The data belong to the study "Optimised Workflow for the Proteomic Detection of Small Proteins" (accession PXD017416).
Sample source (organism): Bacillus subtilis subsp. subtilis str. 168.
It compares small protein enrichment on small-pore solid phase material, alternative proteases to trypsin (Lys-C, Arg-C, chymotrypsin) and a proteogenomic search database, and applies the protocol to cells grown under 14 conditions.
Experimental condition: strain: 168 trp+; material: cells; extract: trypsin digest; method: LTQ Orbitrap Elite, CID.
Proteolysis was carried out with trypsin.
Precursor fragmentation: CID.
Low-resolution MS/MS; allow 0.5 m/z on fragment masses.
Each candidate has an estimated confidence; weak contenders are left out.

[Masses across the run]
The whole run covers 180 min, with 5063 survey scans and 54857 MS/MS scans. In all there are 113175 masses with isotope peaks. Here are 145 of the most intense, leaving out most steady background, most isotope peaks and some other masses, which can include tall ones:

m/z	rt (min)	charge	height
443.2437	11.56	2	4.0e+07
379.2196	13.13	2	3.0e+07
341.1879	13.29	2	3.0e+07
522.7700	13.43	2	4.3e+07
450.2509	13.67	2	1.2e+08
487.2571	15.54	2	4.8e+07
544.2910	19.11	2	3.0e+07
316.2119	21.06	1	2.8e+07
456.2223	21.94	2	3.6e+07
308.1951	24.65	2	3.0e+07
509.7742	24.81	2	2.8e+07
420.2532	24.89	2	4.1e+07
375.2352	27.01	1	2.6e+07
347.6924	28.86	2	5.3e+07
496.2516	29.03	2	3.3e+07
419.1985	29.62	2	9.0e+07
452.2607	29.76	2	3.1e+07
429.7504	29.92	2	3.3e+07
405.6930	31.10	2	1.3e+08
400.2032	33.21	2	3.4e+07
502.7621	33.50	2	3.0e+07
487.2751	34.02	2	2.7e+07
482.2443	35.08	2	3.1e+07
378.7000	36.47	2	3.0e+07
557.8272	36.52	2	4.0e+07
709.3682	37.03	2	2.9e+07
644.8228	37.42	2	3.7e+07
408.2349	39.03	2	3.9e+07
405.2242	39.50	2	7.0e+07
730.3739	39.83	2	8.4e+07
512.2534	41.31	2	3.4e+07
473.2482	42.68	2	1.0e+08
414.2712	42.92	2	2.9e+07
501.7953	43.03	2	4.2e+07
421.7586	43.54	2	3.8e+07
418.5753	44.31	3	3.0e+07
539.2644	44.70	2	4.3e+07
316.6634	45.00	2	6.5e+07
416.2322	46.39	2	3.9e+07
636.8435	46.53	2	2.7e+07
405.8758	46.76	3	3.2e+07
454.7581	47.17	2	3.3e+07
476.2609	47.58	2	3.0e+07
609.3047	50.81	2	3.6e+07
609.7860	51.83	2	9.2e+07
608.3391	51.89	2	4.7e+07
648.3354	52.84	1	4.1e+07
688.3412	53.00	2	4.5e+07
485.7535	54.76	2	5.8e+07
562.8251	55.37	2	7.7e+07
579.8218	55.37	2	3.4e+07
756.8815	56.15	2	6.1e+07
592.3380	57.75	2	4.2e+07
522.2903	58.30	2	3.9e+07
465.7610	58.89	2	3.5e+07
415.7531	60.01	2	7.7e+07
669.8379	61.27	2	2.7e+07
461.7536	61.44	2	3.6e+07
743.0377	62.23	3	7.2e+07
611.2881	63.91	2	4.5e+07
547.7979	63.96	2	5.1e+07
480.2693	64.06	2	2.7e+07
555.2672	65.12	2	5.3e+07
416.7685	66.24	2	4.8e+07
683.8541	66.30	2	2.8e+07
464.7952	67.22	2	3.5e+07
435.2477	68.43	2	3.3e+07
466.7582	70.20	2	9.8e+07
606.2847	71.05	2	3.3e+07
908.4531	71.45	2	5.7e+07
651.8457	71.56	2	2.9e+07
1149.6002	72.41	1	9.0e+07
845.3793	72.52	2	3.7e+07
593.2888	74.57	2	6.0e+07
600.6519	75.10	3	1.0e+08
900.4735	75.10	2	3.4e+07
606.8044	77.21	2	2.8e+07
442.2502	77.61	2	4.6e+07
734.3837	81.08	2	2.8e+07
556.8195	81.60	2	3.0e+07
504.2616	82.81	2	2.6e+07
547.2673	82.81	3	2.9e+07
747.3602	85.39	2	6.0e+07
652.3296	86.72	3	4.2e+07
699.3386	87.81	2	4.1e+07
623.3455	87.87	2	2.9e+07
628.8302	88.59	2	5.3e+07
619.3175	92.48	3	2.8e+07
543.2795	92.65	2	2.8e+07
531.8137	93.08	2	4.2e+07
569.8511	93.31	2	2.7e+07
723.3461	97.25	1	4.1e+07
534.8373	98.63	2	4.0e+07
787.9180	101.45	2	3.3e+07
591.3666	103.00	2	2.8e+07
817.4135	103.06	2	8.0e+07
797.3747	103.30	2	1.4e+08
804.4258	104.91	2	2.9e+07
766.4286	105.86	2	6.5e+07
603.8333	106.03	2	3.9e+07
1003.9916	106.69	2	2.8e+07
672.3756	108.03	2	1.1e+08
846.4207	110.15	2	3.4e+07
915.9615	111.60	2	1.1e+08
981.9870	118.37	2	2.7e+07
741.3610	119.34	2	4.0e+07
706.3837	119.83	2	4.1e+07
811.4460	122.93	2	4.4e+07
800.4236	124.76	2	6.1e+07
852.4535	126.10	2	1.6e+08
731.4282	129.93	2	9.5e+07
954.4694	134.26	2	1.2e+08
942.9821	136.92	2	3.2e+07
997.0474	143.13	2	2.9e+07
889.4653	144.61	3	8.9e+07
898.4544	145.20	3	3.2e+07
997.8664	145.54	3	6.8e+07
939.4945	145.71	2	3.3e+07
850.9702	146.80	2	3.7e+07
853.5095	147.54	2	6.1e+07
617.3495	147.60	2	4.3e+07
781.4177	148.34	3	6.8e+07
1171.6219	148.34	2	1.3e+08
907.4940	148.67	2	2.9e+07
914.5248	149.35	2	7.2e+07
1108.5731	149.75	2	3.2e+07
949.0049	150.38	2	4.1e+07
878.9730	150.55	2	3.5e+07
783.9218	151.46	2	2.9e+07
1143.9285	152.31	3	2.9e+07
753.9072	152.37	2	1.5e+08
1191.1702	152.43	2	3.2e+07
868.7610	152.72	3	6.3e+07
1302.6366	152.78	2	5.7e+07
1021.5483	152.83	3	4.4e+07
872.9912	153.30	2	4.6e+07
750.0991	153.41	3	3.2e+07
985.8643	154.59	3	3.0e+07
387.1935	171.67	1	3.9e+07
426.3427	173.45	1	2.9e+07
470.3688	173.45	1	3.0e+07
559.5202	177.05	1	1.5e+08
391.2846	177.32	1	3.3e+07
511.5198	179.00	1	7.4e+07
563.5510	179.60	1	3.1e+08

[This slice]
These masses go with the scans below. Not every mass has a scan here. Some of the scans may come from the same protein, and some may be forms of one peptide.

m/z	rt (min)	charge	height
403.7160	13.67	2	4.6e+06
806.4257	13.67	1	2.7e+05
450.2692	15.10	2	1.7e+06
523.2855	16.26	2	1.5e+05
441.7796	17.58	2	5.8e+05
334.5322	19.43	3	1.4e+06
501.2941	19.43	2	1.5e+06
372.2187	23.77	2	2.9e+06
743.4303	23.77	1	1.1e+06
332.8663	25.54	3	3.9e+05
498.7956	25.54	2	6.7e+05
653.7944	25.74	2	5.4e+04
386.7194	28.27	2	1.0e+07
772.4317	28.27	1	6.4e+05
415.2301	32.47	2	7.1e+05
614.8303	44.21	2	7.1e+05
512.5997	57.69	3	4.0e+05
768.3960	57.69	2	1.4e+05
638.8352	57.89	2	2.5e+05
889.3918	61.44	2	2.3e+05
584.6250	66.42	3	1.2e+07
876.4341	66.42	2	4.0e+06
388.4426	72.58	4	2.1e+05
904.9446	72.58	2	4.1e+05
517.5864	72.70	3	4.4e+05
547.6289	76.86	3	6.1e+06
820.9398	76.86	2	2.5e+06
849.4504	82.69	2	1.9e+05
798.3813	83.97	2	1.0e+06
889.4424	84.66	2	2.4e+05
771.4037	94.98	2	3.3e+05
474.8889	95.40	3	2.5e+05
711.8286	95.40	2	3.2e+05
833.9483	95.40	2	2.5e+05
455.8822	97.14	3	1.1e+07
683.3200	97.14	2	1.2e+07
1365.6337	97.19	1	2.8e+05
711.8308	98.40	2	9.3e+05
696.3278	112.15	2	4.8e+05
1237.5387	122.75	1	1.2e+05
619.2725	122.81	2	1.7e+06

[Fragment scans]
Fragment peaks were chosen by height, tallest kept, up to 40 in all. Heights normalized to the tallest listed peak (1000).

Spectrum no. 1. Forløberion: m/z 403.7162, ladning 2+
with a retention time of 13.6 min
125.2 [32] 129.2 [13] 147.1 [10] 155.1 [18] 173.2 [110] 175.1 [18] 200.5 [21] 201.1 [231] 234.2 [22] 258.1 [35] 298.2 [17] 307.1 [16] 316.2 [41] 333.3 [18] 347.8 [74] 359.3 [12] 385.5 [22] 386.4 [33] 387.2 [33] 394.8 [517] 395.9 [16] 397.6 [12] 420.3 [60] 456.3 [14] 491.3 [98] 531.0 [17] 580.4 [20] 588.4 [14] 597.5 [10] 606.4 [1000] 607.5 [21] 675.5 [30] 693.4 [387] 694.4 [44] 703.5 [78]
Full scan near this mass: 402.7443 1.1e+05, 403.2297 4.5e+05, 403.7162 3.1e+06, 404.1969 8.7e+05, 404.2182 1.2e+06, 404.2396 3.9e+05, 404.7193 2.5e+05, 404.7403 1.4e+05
Putative IDs: {"LSDASVSK": "secure"}
From: Small ribosomal subunit protein uS3 (rpsC, P21465)
Interpreted peaks: {"y1": 147.1, "y2": 234.2, "y3": 333.3, "y4": 420.3, "y5": 491.3, "y6": 606.4, "y7": 693.4, "b2": 201.1, "b3": 316.2, "b4": 387.2, "y7-18": 675.5, "a2": 173.2, "precursor-18^2": 394.8, "y6 isotope": 607.5, "y7 isotope": 694.4}

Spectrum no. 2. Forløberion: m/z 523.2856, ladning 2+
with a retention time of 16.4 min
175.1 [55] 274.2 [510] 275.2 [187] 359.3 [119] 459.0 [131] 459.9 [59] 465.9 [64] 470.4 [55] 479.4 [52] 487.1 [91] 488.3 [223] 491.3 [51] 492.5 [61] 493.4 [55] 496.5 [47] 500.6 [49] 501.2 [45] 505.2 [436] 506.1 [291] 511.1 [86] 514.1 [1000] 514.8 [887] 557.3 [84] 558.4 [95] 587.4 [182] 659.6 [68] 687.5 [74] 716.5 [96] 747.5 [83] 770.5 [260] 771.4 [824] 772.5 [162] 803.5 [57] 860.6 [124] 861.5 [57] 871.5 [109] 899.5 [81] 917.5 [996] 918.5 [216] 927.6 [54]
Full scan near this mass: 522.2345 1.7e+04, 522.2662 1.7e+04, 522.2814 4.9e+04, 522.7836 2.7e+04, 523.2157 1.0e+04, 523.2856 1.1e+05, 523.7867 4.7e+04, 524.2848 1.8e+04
Putative IDs: {"KGGSEVEALR": "secure"}
From: Small ribosomal subunit protein uS3 (rpsC, P21465)
Interpreted peaks: {"y1": 175.1, "y3": 359.3, "y4": 488.3, "y5": 587.4, "y6": 716.5, "y7": 803.5, "y8": 860.6, "y9": 917.5, "b6": 558.4, "b7": 687.5, "b9": 871.5, "y4-18": 470.4, "y9-18": 899.5, "precursor-18^2": 514.1, "y8 isotope": 861.5, "y9 isotope": 918.5}

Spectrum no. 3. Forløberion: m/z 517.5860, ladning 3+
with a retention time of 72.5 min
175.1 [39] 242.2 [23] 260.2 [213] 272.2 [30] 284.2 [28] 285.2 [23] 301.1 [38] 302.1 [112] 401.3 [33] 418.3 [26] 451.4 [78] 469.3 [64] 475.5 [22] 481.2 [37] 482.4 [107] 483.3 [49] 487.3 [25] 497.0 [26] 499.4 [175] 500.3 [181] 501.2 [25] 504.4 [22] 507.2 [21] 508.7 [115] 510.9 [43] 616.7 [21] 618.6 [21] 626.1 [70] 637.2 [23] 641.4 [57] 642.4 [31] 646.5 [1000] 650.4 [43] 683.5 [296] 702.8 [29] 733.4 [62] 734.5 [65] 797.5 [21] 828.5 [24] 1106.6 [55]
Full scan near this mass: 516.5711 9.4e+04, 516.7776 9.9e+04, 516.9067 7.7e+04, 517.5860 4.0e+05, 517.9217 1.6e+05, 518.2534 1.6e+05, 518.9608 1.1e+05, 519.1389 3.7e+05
Putative IDs: {"GKDYADFLHEDLK": "secure"}
From: Small ribosomal subunit protein uS3 (rpsC, P21465)
Interpreted peaks: {"y2": 260.2, "y4": 504.4, "y5": 641.4, "y7^2": 451.4, "y8^2": 508.7, "y10^2": 626.1, "y11^2": 683.5, "b3": 301.1, "b6": 650.4, "b7": 797.5, "b11^2": 646.5, "b12^2": 702.8, "y2-18": 242.2, "y4-17": 487.3, "b3-17": 284.2, "y5 isotope": 642.4}

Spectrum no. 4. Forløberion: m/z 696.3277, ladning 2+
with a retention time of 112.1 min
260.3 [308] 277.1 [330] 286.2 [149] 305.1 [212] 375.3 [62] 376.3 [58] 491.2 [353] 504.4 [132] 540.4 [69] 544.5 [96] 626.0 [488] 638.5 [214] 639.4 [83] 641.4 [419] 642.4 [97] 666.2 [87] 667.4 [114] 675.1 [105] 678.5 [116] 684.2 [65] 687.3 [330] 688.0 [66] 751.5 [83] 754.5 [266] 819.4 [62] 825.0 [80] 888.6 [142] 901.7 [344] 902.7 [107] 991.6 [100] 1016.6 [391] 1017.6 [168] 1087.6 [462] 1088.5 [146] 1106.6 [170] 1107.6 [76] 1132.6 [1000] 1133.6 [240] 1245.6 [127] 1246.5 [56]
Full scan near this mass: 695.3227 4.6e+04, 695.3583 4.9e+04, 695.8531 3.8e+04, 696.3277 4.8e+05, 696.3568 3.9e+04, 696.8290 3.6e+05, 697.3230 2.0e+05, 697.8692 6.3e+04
Against scan 3, this peptide measures about 159.10 Da lighter. Shared peaks include that scan's y2, y4, y5 and y10^2. Shifted by that mass: scan 3's b6 to 491.2 (b4 here), b7 to 638.5 (b5 here).
Putative IDs: {"(+26)-DYADFLHEDLK": "probable"}
From: Small ribosomal subunit protein uS3 (rpsC, P21465)
Interpreted peaks: {"y2": 260.3, "y3": 375.3, "y4": 504.4, "y5": 641.4, "y6": 754.5, "y7": 901.7, "y8": 1016.6, "y9": 1087.6, "y9^2": 544.5, "y10^2": 626.0, "b2": 305.1, "b4": 491.2, "b5": 638.5, "b6": 751.5, "b7": 888.6, "b9": 1132.6, "b10": 1245.6, "a2": 277.1, "precursor-18^2": 687.3, "b5 isotope": 639.4, "y5 isotope": 642.4, "y7 isotope": 902.7, "y9 isotope": 1088.5, "b9 isotope": 1133.6, "b10 isotope": 1246.5}

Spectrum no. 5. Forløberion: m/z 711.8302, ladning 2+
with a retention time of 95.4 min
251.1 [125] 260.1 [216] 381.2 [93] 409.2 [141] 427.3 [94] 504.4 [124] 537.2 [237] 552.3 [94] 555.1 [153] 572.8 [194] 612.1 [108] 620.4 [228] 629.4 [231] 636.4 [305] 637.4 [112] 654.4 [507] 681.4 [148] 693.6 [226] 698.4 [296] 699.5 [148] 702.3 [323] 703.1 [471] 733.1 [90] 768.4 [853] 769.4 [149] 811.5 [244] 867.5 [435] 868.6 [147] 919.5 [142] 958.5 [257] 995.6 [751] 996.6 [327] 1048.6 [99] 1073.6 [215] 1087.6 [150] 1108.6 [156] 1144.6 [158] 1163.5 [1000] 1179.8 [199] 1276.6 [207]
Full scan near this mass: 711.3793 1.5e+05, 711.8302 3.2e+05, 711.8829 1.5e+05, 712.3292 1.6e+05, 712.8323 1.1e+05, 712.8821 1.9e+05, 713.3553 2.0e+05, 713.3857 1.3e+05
Relative to scan 4, this peptide measures about 31.00 Da heavier. Shared peaks include scan 4's y2 and y4. Shifted by that mass: that scan's b7 to 919.5, b9 to 1163.5, b10 to 1276.6.
Putative IDs: {"DYADFLH(cam)EDLK": "probable"}
From: Small ribosomal subunit protein uS3 (rpsC, P21465)
Interpreted peaks: {"y2": 260.1, "y4": 504.4, "y5": 698.4, "y6": 811.5, "y7": 958.5, "y8": 1073.6, "y9": 1144.6, "y9^2": 572.8, "y10^2": 654.4, "b5": 612.1, "b7": 919.5, "b8": 1048.6, "b9": 1163.5, "b10": 1276.6, "y5-17": 681.4, "a2": 251.1, "precursor-18^2": 703.1, "y5 isotope": 699.5}

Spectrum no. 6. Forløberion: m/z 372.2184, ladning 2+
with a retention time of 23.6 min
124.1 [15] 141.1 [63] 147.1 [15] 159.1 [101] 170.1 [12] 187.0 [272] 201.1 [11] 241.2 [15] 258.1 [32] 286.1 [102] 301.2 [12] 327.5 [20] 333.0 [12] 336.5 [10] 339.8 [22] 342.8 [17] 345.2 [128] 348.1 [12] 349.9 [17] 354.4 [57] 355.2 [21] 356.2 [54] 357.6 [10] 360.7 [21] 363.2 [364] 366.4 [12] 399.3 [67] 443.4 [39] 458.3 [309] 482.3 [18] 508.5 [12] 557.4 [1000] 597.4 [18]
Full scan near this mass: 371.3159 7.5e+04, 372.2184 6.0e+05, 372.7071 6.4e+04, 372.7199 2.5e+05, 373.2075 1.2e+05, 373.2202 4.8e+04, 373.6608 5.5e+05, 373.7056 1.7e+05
Putative IDs: {"GEVLPTK": "secure"}
From: Small ribosomal subunit protein uS3 (rpsC, P21465)
Interpreted peaks: {"y3": 345.2, "y4": 458.3, "y5": 557.4, "b2": 187.0, "b3": 286.1, "b4": 399.3, "a2": 159.1, "a3": 258.1, "precursor-18^2": 363.2}

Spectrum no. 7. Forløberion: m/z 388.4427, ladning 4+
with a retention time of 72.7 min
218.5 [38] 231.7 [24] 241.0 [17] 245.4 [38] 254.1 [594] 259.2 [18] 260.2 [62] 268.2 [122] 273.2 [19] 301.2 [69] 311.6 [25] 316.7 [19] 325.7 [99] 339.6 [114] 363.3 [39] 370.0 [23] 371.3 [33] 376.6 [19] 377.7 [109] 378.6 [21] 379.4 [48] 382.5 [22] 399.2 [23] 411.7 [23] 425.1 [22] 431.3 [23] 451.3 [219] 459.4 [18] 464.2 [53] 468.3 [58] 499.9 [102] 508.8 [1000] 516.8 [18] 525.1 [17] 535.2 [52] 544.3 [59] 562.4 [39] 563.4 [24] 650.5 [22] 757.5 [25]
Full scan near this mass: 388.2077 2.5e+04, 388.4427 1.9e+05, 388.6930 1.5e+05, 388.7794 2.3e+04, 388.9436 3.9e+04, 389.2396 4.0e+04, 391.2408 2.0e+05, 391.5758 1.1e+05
The same neutral mass as scan 3, in a different charge state and at about the same time. The peaks in common include that scan's b3, b6, y2, y7^2 and y8^2.
Putative IDs: {"GKDYADFLHEDLK": "secure"}
From: Small ribosomal subunit protein uS3 (rpsC, P21465)
Interpreted peaks: {"y2": 260.2, "y6^2": 377.7, "y7^2": 451.3, "y8^2": 508.8, "y8^3": 339.6, "y9^2": 544.3, "b3": 301.2, "b4": 464.2, "b5": 535.2, "b5^2": 268.2, "b6": 650.5, "b6^2": 325.7, "b7^2": 399.2, "y8-18^2": 499.9}

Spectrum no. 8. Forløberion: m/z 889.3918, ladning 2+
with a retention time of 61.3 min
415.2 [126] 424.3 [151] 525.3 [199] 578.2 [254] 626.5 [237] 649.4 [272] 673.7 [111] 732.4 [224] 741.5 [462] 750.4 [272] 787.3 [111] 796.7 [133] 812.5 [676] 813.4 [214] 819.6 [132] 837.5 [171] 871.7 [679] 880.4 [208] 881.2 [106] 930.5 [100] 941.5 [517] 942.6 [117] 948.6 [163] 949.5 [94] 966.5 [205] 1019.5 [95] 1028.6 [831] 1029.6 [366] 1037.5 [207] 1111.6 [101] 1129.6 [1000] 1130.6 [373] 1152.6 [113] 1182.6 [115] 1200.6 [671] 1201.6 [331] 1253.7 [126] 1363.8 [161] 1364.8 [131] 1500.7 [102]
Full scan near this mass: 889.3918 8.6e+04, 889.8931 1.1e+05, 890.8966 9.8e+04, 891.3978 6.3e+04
Putative IDs: no reliable match

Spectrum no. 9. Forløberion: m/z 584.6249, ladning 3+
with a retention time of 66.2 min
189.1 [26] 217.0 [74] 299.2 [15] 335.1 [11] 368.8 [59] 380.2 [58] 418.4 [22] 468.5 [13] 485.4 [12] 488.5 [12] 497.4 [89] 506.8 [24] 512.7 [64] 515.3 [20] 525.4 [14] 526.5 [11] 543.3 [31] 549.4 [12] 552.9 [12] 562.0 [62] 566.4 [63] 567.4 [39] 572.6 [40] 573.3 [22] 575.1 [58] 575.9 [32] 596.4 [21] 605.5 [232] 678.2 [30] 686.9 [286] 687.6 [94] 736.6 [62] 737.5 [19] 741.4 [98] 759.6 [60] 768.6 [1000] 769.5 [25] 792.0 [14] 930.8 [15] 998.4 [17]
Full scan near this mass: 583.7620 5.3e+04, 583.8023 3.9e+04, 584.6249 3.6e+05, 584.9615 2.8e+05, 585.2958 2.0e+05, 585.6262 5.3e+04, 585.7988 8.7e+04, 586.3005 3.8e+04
Putative IDs: {"SEYYSEGTVPLHTLR": "secure"}
From: Small ribosomal subunit protein uS3 (rpsC, P21465)
Interpreted peaks: {"y6": 736.6, "y6^2": 368.8, "y7^2": 418.4, "y9^2": 497.4, "y10^2": 562.0, "y11^2": 605.5, "y12^2": 686.9, "y13^2": 768.6, "y13^3": 512.7, "b2": 217.0, "b3": 380.2, "b4": 543.3, "y11-18^2": 596.4, "b6-18": 741.4, "a2": 189.1, "y6 isotope": 737.5}

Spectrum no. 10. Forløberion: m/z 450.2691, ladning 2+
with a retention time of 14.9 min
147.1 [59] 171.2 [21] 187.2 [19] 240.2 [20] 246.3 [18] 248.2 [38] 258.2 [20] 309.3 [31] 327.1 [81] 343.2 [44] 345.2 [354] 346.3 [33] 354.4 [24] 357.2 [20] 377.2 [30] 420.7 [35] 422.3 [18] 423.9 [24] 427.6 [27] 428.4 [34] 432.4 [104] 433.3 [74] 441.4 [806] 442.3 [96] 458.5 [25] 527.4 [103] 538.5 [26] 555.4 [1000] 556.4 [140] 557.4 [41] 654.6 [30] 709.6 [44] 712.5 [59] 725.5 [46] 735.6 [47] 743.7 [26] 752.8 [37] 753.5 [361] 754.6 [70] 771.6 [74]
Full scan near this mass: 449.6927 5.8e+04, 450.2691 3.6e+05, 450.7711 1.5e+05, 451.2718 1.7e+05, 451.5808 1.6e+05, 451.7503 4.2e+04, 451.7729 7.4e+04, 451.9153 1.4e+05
Compared with scan 6, the neutral mass is about 156.10 Da heavier. Shared peaks include scan 6's y3 and y4. Shifted by that mass: that scan's b2 to 343.2 (b3 here), b4 to 555.4 (b5 here).
Putative IDs: {"RGEVLPTK": "secure"}
From: Small ribosomal subunit protein uS3 (rpsC, P21465)
Interpreted peaks: {"y1": 147.1, "y2": 248.2, "y3": 345.2, "y4": 458.5, "b3": 343.2, "b5": 555.4, "b7": 753.5, "b7-18": 735.6, "a5": 527.4, "b6^2 or y3-18": 327.1, "precursor-18^2": 441.4, "b5 isotope": 556.4, "b7 isotope": 754.6}

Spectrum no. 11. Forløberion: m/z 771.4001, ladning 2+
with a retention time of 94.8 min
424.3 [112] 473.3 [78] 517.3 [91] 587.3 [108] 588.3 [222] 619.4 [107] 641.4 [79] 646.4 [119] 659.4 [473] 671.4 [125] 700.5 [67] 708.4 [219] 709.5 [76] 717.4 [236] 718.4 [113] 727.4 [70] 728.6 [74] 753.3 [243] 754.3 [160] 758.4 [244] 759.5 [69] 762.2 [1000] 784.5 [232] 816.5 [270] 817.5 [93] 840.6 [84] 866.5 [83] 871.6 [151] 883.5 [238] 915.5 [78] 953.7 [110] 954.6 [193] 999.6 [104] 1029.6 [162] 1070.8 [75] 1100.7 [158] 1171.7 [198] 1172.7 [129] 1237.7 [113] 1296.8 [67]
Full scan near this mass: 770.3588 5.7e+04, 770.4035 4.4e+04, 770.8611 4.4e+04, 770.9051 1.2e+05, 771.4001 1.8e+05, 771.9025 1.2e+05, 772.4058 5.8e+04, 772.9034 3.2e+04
Putative IDs: {"(cam)-ADLDAQLVADNIAR": "favoured"}
From: Small ribosomal subunit protein uS3 (rpsC, P21465), if the peptide is right
Interpreted peaks: {"y4": 473.3, "y5": 588.3, "y6": 659.4, "y7": 758.4, "y8": 871.6, "y9": 999.6, "y10": 1070.8, "b6": 671.4, "b7": 784.5, "b8": 883.5, "b9": 954.6, "b12": 1296.8, "y6-18": 641.4, "b8-17": 866.5, "precursor-18^2": 762.2, "y7 isotope": 759.5}

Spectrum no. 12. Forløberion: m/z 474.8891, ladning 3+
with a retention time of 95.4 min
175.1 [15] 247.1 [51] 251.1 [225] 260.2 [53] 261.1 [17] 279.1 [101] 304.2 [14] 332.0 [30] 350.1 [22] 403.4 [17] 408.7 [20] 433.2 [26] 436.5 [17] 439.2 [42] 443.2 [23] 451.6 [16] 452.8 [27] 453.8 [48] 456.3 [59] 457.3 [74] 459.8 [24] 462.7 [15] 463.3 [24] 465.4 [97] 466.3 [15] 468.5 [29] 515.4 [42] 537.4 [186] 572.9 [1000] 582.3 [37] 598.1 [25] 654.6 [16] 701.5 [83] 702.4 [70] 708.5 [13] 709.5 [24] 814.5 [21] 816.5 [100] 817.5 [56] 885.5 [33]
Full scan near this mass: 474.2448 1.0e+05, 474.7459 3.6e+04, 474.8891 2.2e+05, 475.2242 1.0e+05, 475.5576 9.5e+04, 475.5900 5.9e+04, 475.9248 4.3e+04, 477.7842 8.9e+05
Putative IDs: {"DYADFLH(cam)EDLK": "uncertain", "DYADFLHE(cam)DLK": "outside chance", "DYADFLHED(cam)LK": "outside chance"}
The doubt is over which residue is modified.
From: Small ribosomal subunit protein uS3 (rpsC, P21465), if the peptide is right
Interpreted peaks (top candidate): {"y2": 260.2, "y8^2": 537.4, "y9^2": 572.9, "b2": 279.1, "b3": 350.1, "b4": 465.4, "b9^2": 582.3, "a2": 251.1, "b4 isotope": 466.3}

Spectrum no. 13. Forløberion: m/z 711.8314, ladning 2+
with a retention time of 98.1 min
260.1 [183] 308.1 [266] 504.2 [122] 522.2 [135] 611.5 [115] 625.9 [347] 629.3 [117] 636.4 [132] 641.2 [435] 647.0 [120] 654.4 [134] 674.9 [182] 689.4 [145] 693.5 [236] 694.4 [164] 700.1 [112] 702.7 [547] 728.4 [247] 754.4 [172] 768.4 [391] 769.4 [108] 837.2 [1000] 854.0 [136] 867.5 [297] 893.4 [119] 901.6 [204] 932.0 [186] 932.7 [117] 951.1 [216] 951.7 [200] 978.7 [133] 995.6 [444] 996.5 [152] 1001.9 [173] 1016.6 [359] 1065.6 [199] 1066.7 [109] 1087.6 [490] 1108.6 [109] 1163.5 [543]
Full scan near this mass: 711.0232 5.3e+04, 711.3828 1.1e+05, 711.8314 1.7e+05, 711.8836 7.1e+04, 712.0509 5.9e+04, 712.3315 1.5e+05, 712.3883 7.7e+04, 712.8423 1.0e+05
Putative IDs: {"(cam)-DYADFLHEDLK": "uncertain", "D(cam)YADFLHEDLK": "outside chance"}
The doubt is over which residue is modified.
From: Small ribosomal subunit protein uS3 (rpsC, P21465), if the peptide is right
Interpreted peaks (top candidate): {"y2": 260.1, "y5": 641.2, "y6": 754.4, "y7": 901.6, "y8": 1016.6, "y9": 1087.6, "y10^2": 625.9, "b4": 522.2, "b9": 1163.5, "a2": 308.1, "y4 or b4-18": 504.2, "precursor-18^2": 702.7}

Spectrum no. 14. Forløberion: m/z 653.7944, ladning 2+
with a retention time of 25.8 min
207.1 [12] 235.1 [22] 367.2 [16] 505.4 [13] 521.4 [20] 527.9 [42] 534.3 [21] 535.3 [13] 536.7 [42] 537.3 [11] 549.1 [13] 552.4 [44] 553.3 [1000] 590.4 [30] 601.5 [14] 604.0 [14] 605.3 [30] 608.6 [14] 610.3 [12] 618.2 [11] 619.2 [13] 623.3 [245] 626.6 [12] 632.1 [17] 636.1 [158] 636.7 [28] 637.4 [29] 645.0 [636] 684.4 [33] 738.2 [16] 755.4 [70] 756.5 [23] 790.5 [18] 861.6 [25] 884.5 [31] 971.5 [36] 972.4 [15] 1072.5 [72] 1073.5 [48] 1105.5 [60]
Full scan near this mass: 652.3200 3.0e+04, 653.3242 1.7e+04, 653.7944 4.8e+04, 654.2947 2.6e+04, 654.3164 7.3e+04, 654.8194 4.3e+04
Putative IDs: {"YATSEADTTYGK": "secure"}
From: Small ribosomal subunit protein uS3 (rpsC, P21465)
Interpreted peaks: {"y6": 684.4, "y7": 755.4, "y8": 884.5, "y9": 971.5, "y10": 1072.5, "b2": 235.1, "b6": 623.3, "y10-18^2": 527.9, "b5-18": 534.3, "b6-18": 605.3, "precursor-18^2": 645.0, "y7 isotope": 756.5, "y9 isotope": 972.4, "y10 isotope": 1073.5}

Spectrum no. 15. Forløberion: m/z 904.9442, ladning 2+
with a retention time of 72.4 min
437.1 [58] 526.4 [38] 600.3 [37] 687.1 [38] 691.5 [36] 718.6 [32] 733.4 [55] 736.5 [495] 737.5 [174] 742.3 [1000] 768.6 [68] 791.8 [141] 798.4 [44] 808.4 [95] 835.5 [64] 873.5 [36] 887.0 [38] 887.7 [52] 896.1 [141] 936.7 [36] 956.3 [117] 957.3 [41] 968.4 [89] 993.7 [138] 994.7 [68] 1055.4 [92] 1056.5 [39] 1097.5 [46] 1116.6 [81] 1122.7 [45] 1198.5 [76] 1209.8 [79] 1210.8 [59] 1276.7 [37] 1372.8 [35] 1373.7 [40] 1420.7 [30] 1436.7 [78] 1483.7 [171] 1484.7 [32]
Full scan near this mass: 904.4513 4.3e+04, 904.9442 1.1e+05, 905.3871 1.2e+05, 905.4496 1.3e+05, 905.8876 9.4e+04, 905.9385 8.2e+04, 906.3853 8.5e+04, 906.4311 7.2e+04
Relative to scan 9, this peptide measures about 57.02 Da heavier. Recurring here: scan 9's y6 and y13^2. Shifted by that mass: that scan's b3 to 437.1, b4 to 600.3.
Putative IDs: {"(cam)-SEYYSEGTVPLHTLR": "favoured", "SE(cam)YYSEGTVPLHTLR": "outside chance"}
The doubt is over which residue is modified.
From: Small ribosomal subunit protein uS3 (rpsC, P21465), if the peptide is right
Interpreted peaks (top candidate): {"y4": 526.4, "y6": 736.5, "y7": 835.5, "y8": 936.7, "y9": 993.7, "y10": 1122.7, "y11": 1209.8, "y12": 1372.8, "y13^2": 768.6, "b3": 437.1, "b4": 600.3, "b7": 873.5, "b12": 1420.7, "y6-18": 718.6, "b6-18": 798.4, "b8-18": 956.3, "b9-18": 1055.4, "precursor-18^2": 896.1, "y6 isotope": 737.5, "b8-18 isotope": 957.3, "y9 isotope": 994.7, "b9-18 isotope": 1056.5, "y11 isotope": 1210.8}

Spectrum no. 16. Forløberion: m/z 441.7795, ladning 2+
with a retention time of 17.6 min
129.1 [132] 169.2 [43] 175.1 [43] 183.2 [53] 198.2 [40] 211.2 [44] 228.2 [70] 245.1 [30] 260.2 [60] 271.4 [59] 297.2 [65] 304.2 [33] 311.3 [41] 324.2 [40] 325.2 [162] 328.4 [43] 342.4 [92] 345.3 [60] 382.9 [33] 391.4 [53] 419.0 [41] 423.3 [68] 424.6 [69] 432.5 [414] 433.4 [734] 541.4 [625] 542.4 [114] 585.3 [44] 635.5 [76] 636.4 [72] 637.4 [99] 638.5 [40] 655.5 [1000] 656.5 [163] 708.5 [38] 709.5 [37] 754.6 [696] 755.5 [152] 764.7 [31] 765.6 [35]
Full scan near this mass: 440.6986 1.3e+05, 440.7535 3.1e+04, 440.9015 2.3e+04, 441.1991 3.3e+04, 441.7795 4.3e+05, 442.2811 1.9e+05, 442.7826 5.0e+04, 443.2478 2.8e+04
Putative IDs: {"KVNPVGLR": "secure"}
From: Small ribosomal subunit protein uS3 (rpsC, P21465)
Interpreted peaks: {"y1": 175.1, "y3": 345.3, "y5": 541.4, "y6": 655.5, "y7": 754.6, "b2": 228.2, "b3": 342.4, "b7": 708.5, "y6-18": 637.4, "b2-17": 211.2, "b3-18": 324.2, "b3-17": 325.2, "precursor-18^2": 432.5, "y5 isotope": 542.4, "y6 isotope": 656.5, "y7 isotope": 755.5}

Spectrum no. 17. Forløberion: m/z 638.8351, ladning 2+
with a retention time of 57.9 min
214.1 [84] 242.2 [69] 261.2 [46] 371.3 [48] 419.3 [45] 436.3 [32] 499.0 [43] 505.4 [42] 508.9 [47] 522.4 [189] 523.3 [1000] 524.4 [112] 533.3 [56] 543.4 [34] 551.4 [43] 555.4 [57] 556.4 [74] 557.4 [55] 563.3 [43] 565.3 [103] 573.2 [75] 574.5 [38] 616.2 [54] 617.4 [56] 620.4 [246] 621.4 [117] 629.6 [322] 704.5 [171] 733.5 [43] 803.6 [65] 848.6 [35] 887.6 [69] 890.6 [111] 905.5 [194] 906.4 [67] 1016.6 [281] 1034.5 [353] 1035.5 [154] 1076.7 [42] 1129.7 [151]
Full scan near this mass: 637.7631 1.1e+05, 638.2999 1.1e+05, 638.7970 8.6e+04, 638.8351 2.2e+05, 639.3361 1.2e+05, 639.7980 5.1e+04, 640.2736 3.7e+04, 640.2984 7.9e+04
Relative to scan 1, the neutral mass is about 470.24 Da heavier. Moved by the same mass: scan 1's y1 to 617.4 (y5 here), y2 to 704.5 (y6 here), y3 to 803.6 (y7 here), y4 to 890.6 (y8 here), y6 to 1076.7 (y10 here).
Putative IDs: {"LSDASVSKVEIE": "secure"}
From: Small ribosomal subunit protein uS3 (rpsC, P21465)
Interpreted peaks: {"y2": 261.2, "y5": 617.4, "y6": 704.5, "y7": 803.6, "y8": 890.6, "y10": 1076.7, "b9": 887.6, "b10": 1016.6, "b11": 1129.7, "b6-18": 555.4, "precursor-18^2": 629.6}

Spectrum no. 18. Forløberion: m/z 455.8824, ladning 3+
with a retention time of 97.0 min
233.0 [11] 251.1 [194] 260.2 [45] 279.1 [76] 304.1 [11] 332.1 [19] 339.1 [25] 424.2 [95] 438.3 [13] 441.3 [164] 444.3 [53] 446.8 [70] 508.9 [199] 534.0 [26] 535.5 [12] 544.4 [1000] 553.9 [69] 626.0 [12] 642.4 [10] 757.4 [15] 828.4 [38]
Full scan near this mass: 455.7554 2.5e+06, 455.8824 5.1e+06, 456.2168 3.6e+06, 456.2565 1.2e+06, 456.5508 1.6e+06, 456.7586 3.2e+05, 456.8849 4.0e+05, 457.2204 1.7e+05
Against scan 4, the neutral mass is about 26.02 Da lighter. Recurring here: that scan's y2 and y9^2. Shifted by that mass: scan 4's b2 to 279.1.
Putative IDs: {"DYADFLHEDLK": "probable"}
From: Small ribosomal subunit protein uS3 (rpsC, P21465)
Interpreted peaks: {"y2": 260.2, "y8^2": 508.9, "y9^2": 544.4, "b2": 279.1, "b9^2": 553.9, "a2": 251.1}

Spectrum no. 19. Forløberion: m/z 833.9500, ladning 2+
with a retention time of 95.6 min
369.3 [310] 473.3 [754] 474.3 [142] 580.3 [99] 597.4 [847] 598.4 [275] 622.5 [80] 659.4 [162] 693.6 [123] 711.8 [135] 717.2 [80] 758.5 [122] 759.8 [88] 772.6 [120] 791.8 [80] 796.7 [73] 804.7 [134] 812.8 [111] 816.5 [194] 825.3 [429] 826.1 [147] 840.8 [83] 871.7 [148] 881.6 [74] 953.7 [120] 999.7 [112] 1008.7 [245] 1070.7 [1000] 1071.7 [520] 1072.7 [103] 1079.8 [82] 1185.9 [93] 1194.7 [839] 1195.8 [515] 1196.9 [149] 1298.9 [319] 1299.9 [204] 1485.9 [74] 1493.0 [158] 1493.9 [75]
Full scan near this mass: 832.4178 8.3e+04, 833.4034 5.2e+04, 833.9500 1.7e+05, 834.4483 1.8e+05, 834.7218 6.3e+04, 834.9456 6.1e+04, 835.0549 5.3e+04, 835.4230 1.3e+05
Putative IDs: {"(+26)-RADLDAQLVADNIAR": "favoured"}
From: Small ribosomal subunit protein uS3 (rpsC, P21465), if the peptide is right
Interpreted peaks: {"y4": 473.3, "y6": 659.4, "y7": 758.5, "y8": 871.7, "y9": 999.7, "y10": 1070.7, "y11": 1185.9, "y12": 1298.9, "b3": 369.3, "b5": 597.4, "b9": 1008.7, "b11": 1194.7, "b14": 1493.0, "b5-17": 580.3, "a8": 881.6, "precursor-18^2": 825.3, "y4 isotope": 474.3, "b5 isotope": 598.4, "y10 isotope": 1071.7, "b11 isotope": 1195.8, "y12 isotope": 1299.9, "b14 isotope": 1493.9}

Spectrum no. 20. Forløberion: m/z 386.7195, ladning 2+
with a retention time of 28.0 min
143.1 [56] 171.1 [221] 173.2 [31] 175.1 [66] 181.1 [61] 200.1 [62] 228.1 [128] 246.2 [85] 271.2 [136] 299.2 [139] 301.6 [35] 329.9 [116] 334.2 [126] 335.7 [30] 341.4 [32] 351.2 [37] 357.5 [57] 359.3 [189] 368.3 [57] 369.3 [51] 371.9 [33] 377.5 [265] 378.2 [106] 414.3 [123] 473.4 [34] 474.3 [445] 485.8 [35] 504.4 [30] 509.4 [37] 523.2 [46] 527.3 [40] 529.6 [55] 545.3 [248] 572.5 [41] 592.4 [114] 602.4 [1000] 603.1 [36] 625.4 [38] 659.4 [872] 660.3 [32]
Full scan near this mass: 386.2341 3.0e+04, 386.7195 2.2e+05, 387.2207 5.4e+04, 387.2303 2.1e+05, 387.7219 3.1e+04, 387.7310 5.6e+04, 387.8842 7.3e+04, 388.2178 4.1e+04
Putative IDs: {"LGGADIAR": "secure"}
From: Small ribosomal subunit protein uS3 (rpsC, P21465)
Interpreted peaks: {"y1": 175.1, "y2": 246.2, "y3": 359.3, "y4": 474.3, "y5": 545.3, "y6": 602.4, "y7": 659.4, "b2": 171.1, "b3": 228.1, "b4": 299.2, "b5": 414.3, "b6-18": 509.4, "a2": 143.1, "a3": 200.1, "a4": 271.2, "y7 isotope": 660.3}

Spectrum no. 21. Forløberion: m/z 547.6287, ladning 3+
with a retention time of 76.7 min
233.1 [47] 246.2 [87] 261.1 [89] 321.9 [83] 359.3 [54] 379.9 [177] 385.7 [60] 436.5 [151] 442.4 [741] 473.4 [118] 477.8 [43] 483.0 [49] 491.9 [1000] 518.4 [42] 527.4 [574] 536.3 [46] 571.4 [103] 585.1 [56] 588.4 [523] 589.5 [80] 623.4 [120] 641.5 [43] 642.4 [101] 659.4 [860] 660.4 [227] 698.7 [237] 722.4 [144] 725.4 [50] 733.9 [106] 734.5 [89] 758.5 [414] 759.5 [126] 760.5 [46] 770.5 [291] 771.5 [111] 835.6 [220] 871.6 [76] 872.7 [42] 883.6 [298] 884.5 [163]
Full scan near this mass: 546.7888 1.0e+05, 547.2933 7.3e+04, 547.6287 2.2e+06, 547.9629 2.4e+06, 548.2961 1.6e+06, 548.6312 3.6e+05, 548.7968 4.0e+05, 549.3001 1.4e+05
Putative IDs: {"RADLDAQLVADNIAR": "secure"}
From: Small ribosomal subunit protein uS3 (rpsC, P21465)
Interpreted peaks: {"y2": 246.2, "y3": 359.3, "y4": 473.4, "y5": 588.4, "y6": 659.4, "y7": 758.5, "y7^2": 379.9, "y8": 871.6, "y8^2": 436.5, "b5": 571.4, "b6^2": 321.9, "b7": 770.5, "b7^2": 385.7, "b8": 883.6, "b8^2": 442.4, "b9^2": 491.9, "b10^2": 527.4, "b9-18^2": 483.0, "b10-18^2": 518.4, "b13^2 or y13-18^2": 698.7, "b14^2 or y14-18^2": 733.9, "y5 isotope": 589.5, "y6 isotope": 660.4, "y7 isotope": 759.5, "b7 isotope": 771.5, "y8 isotope": 872.7, "b8 isotope": 884.5}

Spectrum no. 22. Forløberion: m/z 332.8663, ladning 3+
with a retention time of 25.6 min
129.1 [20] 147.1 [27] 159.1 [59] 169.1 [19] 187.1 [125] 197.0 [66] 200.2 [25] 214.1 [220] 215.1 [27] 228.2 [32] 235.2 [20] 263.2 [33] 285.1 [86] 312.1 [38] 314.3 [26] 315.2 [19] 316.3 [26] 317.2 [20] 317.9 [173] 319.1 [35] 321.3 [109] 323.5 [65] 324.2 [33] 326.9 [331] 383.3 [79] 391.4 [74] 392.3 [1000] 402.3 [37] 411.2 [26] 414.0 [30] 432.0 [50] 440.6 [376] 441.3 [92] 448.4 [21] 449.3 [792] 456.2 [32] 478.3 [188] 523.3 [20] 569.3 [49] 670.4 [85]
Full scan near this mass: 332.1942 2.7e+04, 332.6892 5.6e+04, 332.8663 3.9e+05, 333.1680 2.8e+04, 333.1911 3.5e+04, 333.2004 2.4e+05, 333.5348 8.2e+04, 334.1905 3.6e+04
Putative IDs: {"VNITIHTAK": "secure"}
From: Small ribosomal subunit protein uS3 (rpsC, P21465)
Interpreted peaks: {"y1": 147.1, "y4": 456.2, "y5": 569.3, "y5^2": 285.1, "y6": 670.4, "y7^2": 392.3, "y8^2": 449.3, "b2": 214.1, "y1-18": 129.1, "y2-18": 200.2, "b2-17": 197.0, "b4-17": 411.2, "precursor-18^3": 326.9}

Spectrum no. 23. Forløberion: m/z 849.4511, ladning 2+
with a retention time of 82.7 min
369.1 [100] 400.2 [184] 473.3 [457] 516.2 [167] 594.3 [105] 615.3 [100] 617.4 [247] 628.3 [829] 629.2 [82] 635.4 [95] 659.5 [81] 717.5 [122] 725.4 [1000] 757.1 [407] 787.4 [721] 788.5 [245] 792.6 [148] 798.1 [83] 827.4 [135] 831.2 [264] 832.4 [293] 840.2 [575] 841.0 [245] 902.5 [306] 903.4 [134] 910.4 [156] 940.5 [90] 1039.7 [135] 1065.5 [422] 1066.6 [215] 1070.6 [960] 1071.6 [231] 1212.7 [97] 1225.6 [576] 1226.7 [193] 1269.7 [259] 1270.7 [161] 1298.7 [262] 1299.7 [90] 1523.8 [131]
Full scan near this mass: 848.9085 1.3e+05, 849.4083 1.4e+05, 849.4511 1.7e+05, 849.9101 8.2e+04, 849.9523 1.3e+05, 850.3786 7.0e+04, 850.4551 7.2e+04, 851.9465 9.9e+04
Putative IDs: {"(cam)-RADLDAQLVADNIAR": "outside chance", "RAD(cam)LDAQLVADNIAR": "outside chance"}
The doubt is over which residue is modified.
From: Small ribosomal subunit protein uS3 (rpsC, P21465), if the peptide is right
Interpreted peaks (top candidate): {"y4": 473.3, "y6": 659.5, "y10": 1070.6, "y12": 1298.7, "b3": 400.2, "b5": 628.3, "b7": 827.4, "b8": 940.5, "b9": 1039.7, "b11": 1225.6, "b14": 1523.8, "precursor-18^2": 840.2, "b5 isotope": 629.2, "y10 isotope": 1071.6, "b11 isotope": 1226.7, "y12 isotope": 1299.7}

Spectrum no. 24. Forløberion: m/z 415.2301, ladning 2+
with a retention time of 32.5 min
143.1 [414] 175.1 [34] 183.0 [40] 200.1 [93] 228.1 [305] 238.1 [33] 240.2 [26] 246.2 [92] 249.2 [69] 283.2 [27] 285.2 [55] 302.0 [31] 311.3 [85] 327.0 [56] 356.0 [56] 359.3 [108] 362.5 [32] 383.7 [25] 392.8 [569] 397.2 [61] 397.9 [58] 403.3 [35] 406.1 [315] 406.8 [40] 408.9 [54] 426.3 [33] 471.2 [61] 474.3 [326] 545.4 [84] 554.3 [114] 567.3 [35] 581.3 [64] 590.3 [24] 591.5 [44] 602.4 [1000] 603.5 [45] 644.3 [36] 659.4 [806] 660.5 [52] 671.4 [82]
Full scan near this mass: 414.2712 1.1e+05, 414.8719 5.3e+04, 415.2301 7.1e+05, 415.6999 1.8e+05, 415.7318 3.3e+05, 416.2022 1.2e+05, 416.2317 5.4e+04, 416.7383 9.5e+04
Against scan 20, this peptide measures about 57.02 Da heavier. Recurring here: scan 20's y1, y2, y3, y4, y5, y6 and y7. Moved by the same mass: that scan's b2 to 228.1, b3 to 285.2, b5 to 471.2.
Putative IDs: {"(cam)-LGGADIAR": "favoured"}
From: Small ribosomal subunit protein uS3 (rpsC, P21465), if the peptide is right
Interpreted peaks: {"y1": 175.1, "y2": 246.2, "y3": 359.3, "y4": 474.3, "y5": 545.4, "y6": 602.4, "y7": 659.4, "b2": 228.1, "b3": 285.2, "b5": 471.2, "a1": 143.1, "a2": 200.1, "precursor-18^2": 406.1, "y6 isotope": 603.5, "y7 isotope": 660.5}

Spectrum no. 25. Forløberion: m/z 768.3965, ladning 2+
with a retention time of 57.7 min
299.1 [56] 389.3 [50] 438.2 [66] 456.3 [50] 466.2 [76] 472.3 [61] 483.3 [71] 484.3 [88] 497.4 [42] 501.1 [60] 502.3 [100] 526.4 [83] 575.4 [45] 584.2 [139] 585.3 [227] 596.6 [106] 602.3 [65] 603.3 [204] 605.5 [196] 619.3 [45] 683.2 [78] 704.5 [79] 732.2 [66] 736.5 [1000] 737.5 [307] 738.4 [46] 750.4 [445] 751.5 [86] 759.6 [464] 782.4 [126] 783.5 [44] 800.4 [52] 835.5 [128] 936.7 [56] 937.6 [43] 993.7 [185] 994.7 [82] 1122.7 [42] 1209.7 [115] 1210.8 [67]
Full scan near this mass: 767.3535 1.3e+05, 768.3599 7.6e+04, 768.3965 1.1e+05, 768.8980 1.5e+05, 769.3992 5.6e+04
Compared with scan 9, this peptide measures about 216.07 Da lighter. Shared peaks include scan 9's y6, y9^2 and y11^2.
Putative IDs: {"YYSEGTVPLHTLR": "secure"}
From: Small ribosomal subunit protein uS3 (rpsC, P21465)
Interpreted peaks: {"y3": 389.3, "y4": 526.4, "y6": 736.5, "y7": 835.5, "y8": 936.7, "y9": 993.7, "y9^2": 497.4, "y10": 1122.7, "y11": 1209.7, "y11^2": 605.5, "b7": 800.4, "y11-18^2": 596.6, "b6-18": 683.2, "b7-18": 782.4, "a2": 299.1, "precursor-18^2": 759.6, "y6 isotope": 737.5, "b7-18 isotope": 783.5, "y9 isotope": 994.7, "y11 isotope": 1210.8}

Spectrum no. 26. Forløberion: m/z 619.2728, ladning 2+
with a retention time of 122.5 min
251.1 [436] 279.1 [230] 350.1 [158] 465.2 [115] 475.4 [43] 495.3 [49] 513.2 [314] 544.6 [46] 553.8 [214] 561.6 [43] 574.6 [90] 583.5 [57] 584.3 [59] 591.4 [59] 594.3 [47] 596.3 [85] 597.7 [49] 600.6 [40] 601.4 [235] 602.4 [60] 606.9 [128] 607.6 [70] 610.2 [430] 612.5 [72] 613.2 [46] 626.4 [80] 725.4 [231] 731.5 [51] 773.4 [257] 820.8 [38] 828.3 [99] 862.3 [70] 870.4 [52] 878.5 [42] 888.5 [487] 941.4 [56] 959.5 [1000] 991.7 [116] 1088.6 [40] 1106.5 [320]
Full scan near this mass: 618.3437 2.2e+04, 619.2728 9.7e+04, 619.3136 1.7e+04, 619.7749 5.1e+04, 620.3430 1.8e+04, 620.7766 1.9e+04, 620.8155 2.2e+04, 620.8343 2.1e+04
Relative to scan 5, this peptide measures about 185.11 Da lighter. Moved by the same mass: scan 5's y5 to 513.2 (y4 here), y6 to 626.4 (y5 here), y7 to 773.4 (y6 here), y8 to 888.5 (y7 here), y9 to 959.5 (y8 here).
Putative IDs: {"DYADFLHEDL": "secure"}
From: Small ribosomal subunit protein uS3 (rpsC, P21465)
Interpreted peaks: {"y4": 513.2, "y5": 626.4, "y6": 773.4, "y7": 888.5, "y8": 959.5, "b2": 279.1, "b3": 350.1, "b4": 465.2, "b6": 725.4, "b7": 862.3, "b8": 991.7, "b9": 1106.5, "b9^2": 553.8, "y4-18": 495.3, "y7-18": 870.4, "y8-18": 941.4, "b5-18": 594.3, "b9-18": 1088.6, "a2": 251.1, "a5": 584.3, "precursor-18^2": 610.2}

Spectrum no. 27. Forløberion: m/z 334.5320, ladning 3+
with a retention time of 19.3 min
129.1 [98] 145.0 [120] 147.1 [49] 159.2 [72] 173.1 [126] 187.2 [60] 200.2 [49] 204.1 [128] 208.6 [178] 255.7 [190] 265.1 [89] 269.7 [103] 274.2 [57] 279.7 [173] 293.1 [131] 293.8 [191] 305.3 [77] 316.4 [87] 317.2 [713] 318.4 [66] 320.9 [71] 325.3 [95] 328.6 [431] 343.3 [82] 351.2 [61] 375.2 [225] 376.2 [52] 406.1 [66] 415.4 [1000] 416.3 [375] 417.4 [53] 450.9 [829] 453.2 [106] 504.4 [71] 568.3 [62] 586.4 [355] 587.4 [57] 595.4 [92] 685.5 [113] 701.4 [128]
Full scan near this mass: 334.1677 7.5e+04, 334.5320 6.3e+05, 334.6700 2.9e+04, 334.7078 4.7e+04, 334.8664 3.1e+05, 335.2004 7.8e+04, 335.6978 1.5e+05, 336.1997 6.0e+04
Putative IDs: {"TAKPGMVIGK": "secure"}
From: Small ribosomal subunit protein uS3 (rpsC, P21465)
Interpreted peaks: {"y1": 147.1, "y2": 204.1, "y3": 317.2, "y3^2": 159.2, "y4": 416.3, "y4^2": 208.6, "y5^2": 274.2, "y7": 701.4, "y7^2": 351.2, "y8^2": 415.4, "y9^2": 450.9, "b2": 173.1, "b6": 586.4, "b6^2": 293.8, "b7": 685.5, "b7^2": 343.3, "y1-18": 129.1, "y2-17": 187.2, "b6-18": 568.3, "a2": 145.0, "precursor-18^3": 328.6, "y4 isotope": 417.4}

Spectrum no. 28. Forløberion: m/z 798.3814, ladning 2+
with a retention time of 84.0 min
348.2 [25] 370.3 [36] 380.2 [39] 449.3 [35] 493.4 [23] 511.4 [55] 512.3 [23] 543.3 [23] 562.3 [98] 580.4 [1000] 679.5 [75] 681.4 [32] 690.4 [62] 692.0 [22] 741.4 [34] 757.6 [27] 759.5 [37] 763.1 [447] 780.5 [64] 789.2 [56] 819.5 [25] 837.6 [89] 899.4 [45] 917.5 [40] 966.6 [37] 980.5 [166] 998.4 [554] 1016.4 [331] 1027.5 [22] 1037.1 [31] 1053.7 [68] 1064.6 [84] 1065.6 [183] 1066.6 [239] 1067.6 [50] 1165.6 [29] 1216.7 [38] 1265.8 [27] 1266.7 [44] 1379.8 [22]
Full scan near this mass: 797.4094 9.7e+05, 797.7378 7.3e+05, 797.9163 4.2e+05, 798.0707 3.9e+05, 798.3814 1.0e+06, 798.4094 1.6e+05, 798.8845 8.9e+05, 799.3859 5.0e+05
Relative to scan 9, this peptide measures about 156.10 Da lighter. The peaks in common include that scan's b3 and b4. Moved by the same mass, divided by the ion's charge: scan 9's y6 to 580.4 (y5 here), y13^2 to 690.4 (y12^2 here).
Putative IDs: {"SEYYSEGTVPLHTL": "secure"}
From: Small ribosomal subunit protein uS3 (rpsC, P21465)
Interpreted peaks: {"y3": 370.3, "y5": 580.4, "y6": 679.5, "y7": 780.5, "y8": 837.6, "y9": 966.6, "y10": 1053.7, "y11": 1216.7, "y12": 1379.8, "y12^2": 690.4, "b3": 380.2, "b4": 543.3, "b6": 759.5, "b8": 917.5, "b9": 1016.4, "y5-18": 562.3, "y8-18": 819.5, "b6-18": 741.4, "b8-18": 899.4, "b9-18": 998.4}

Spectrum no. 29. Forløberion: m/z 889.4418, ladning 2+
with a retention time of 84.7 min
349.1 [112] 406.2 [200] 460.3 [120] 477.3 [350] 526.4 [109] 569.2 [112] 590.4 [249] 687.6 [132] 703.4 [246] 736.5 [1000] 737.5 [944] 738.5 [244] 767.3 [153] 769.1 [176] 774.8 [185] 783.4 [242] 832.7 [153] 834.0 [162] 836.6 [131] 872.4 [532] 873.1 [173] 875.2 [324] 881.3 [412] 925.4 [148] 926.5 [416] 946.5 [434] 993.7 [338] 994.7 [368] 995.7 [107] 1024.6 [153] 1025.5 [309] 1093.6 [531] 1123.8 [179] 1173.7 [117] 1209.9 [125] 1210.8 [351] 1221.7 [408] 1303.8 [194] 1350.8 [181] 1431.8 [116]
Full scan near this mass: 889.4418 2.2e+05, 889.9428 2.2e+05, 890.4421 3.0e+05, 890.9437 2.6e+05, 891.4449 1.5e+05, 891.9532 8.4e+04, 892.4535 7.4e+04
Putative IDs: {"(+26)-SEYYSEGTVPLHTLR": "outside chance"}
From: Small ribosomal subunit protein uS3 (rpsC, P21465), if the peptide is right
Interpreted peaks: {"y4": 526.4, "y6": 736.5, "y9": 993.7, "y11": 1209.9, "b3": 406.2, "b4": 569.2, "b6-18": 767.3, "b8-18": 925.4, "b9-18": 1024.6}

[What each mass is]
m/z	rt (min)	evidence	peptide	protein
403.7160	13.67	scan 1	LSDASVSK	rpsC
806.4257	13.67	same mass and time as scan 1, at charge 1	LSDASVSK	rpsC
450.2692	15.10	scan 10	RGEVLPTK	rpsC
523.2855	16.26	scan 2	KGGSEVEALR	rpsC
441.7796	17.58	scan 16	KVNPVGLR	rpsC
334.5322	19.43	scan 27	TAKPGMVIGK	rpsC
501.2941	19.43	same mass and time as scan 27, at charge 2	TAKPGMVIGK	rpsC
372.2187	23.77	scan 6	GEVLPTK	rpsC
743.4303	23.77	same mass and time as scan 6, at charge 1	GEVLPTK	rpsC
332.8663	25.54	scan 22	VNITIHTAK	rpsC
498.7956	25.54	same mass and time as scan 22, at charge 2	VNITIHTAK	rpsC
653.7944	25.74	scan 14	YATSEADTTYGK	rpsC
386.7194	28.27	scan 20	LGGADIAR	rpsC
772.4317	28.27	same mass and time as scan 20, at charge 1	LGGADIAR	rpsC
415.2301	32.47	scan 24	(cam)-LGGADIAR (uncertain)	rpsC, if the peptide is right
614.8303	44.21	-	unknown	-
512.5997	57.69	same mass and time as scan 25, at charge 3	YYSEGTVPLHTLR	rpsC
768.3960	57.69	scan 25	YYSEGTVPLHTLR	rpsC
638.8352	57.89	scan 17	LSDASVSKVEIE	rpsC
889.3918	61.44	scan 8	unknown	-
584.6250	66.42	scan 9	SEYYSEGTVPLHTLR	rpsC
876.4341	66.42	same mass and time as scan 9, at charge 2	SEYYSEGTVPLHTLR	rpsC
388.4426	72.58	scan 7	GKDYADFLHEDLK	rpsC
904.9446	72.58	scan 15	(cam)-SEYYSEGTVPLHTLR (uncertain)	rpsC, if the peptide is right
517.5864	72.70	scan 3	GKDYADFLHEDLK	rpsC
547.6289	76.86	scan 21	RADLDAQLVADNIAR	rpsC
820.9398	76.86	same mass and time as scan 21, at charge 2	RADLDAQLVADNIAR	rpsC
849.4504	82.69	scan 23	(cam)-RADLDAQLVADNIAR (only a guess)	rpsC, if the peptide is right
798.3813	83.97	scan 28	SEYYSEGTVPLHTL	rpsC
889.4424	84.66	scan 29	(+26)-SEYYSEGTVPLHTLR (only a guess)	rpsC, if the peptide is right
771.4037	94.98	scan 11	(cam)-ADLDAQLVADNIAR (uncertain)	rpsC, if the peptide is right
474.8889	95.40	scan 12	DYADFLH(cam)EDLK (uncertain)	rpsC, if the peptide is right
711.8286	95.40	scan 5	DYADFLH(cam)EDLK	rpsC
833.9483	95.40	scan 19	(+26)-RADLDAQLVADNIAR (uncertain)	rpsC, if the peptide is right
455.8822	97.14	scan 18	DYADFLHEDLK	rpsC
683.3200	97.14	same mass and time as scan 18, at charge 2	DYADFLHEDLK	rpsC
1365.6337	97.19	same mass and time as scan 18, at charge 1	DYADFLHEDLK	rpsC
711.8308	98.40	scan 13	(cam)-DYADFLHEDLK (only a guess)	rpsC, if the peptide is right
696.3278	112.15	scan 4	(+26)-DYADFLHEDLK	rpsC
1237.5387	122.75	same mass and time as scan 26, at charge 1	DYADFLHEDL	rpsC
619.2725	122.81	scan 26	DYADFLHEDL	rpsC

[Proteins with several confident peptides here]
- Scans 1, 2, 3, 4, 5, 6, 7, 9, 10, 14, 16, 17, 18, 20, 21, 22, 25, 26, 27 and 28: 17 peptides of Small ribosomal subunit protein uS3 (rpsC, P21465). These scans cover residues 4-11, 25-37, 46-57, 63-87, 107-121, 156-178, 183-194 and 203-210 of its 218 residues. Scans 11, 12, 13, 15, 19, 23, 24 and 29 may belong here too.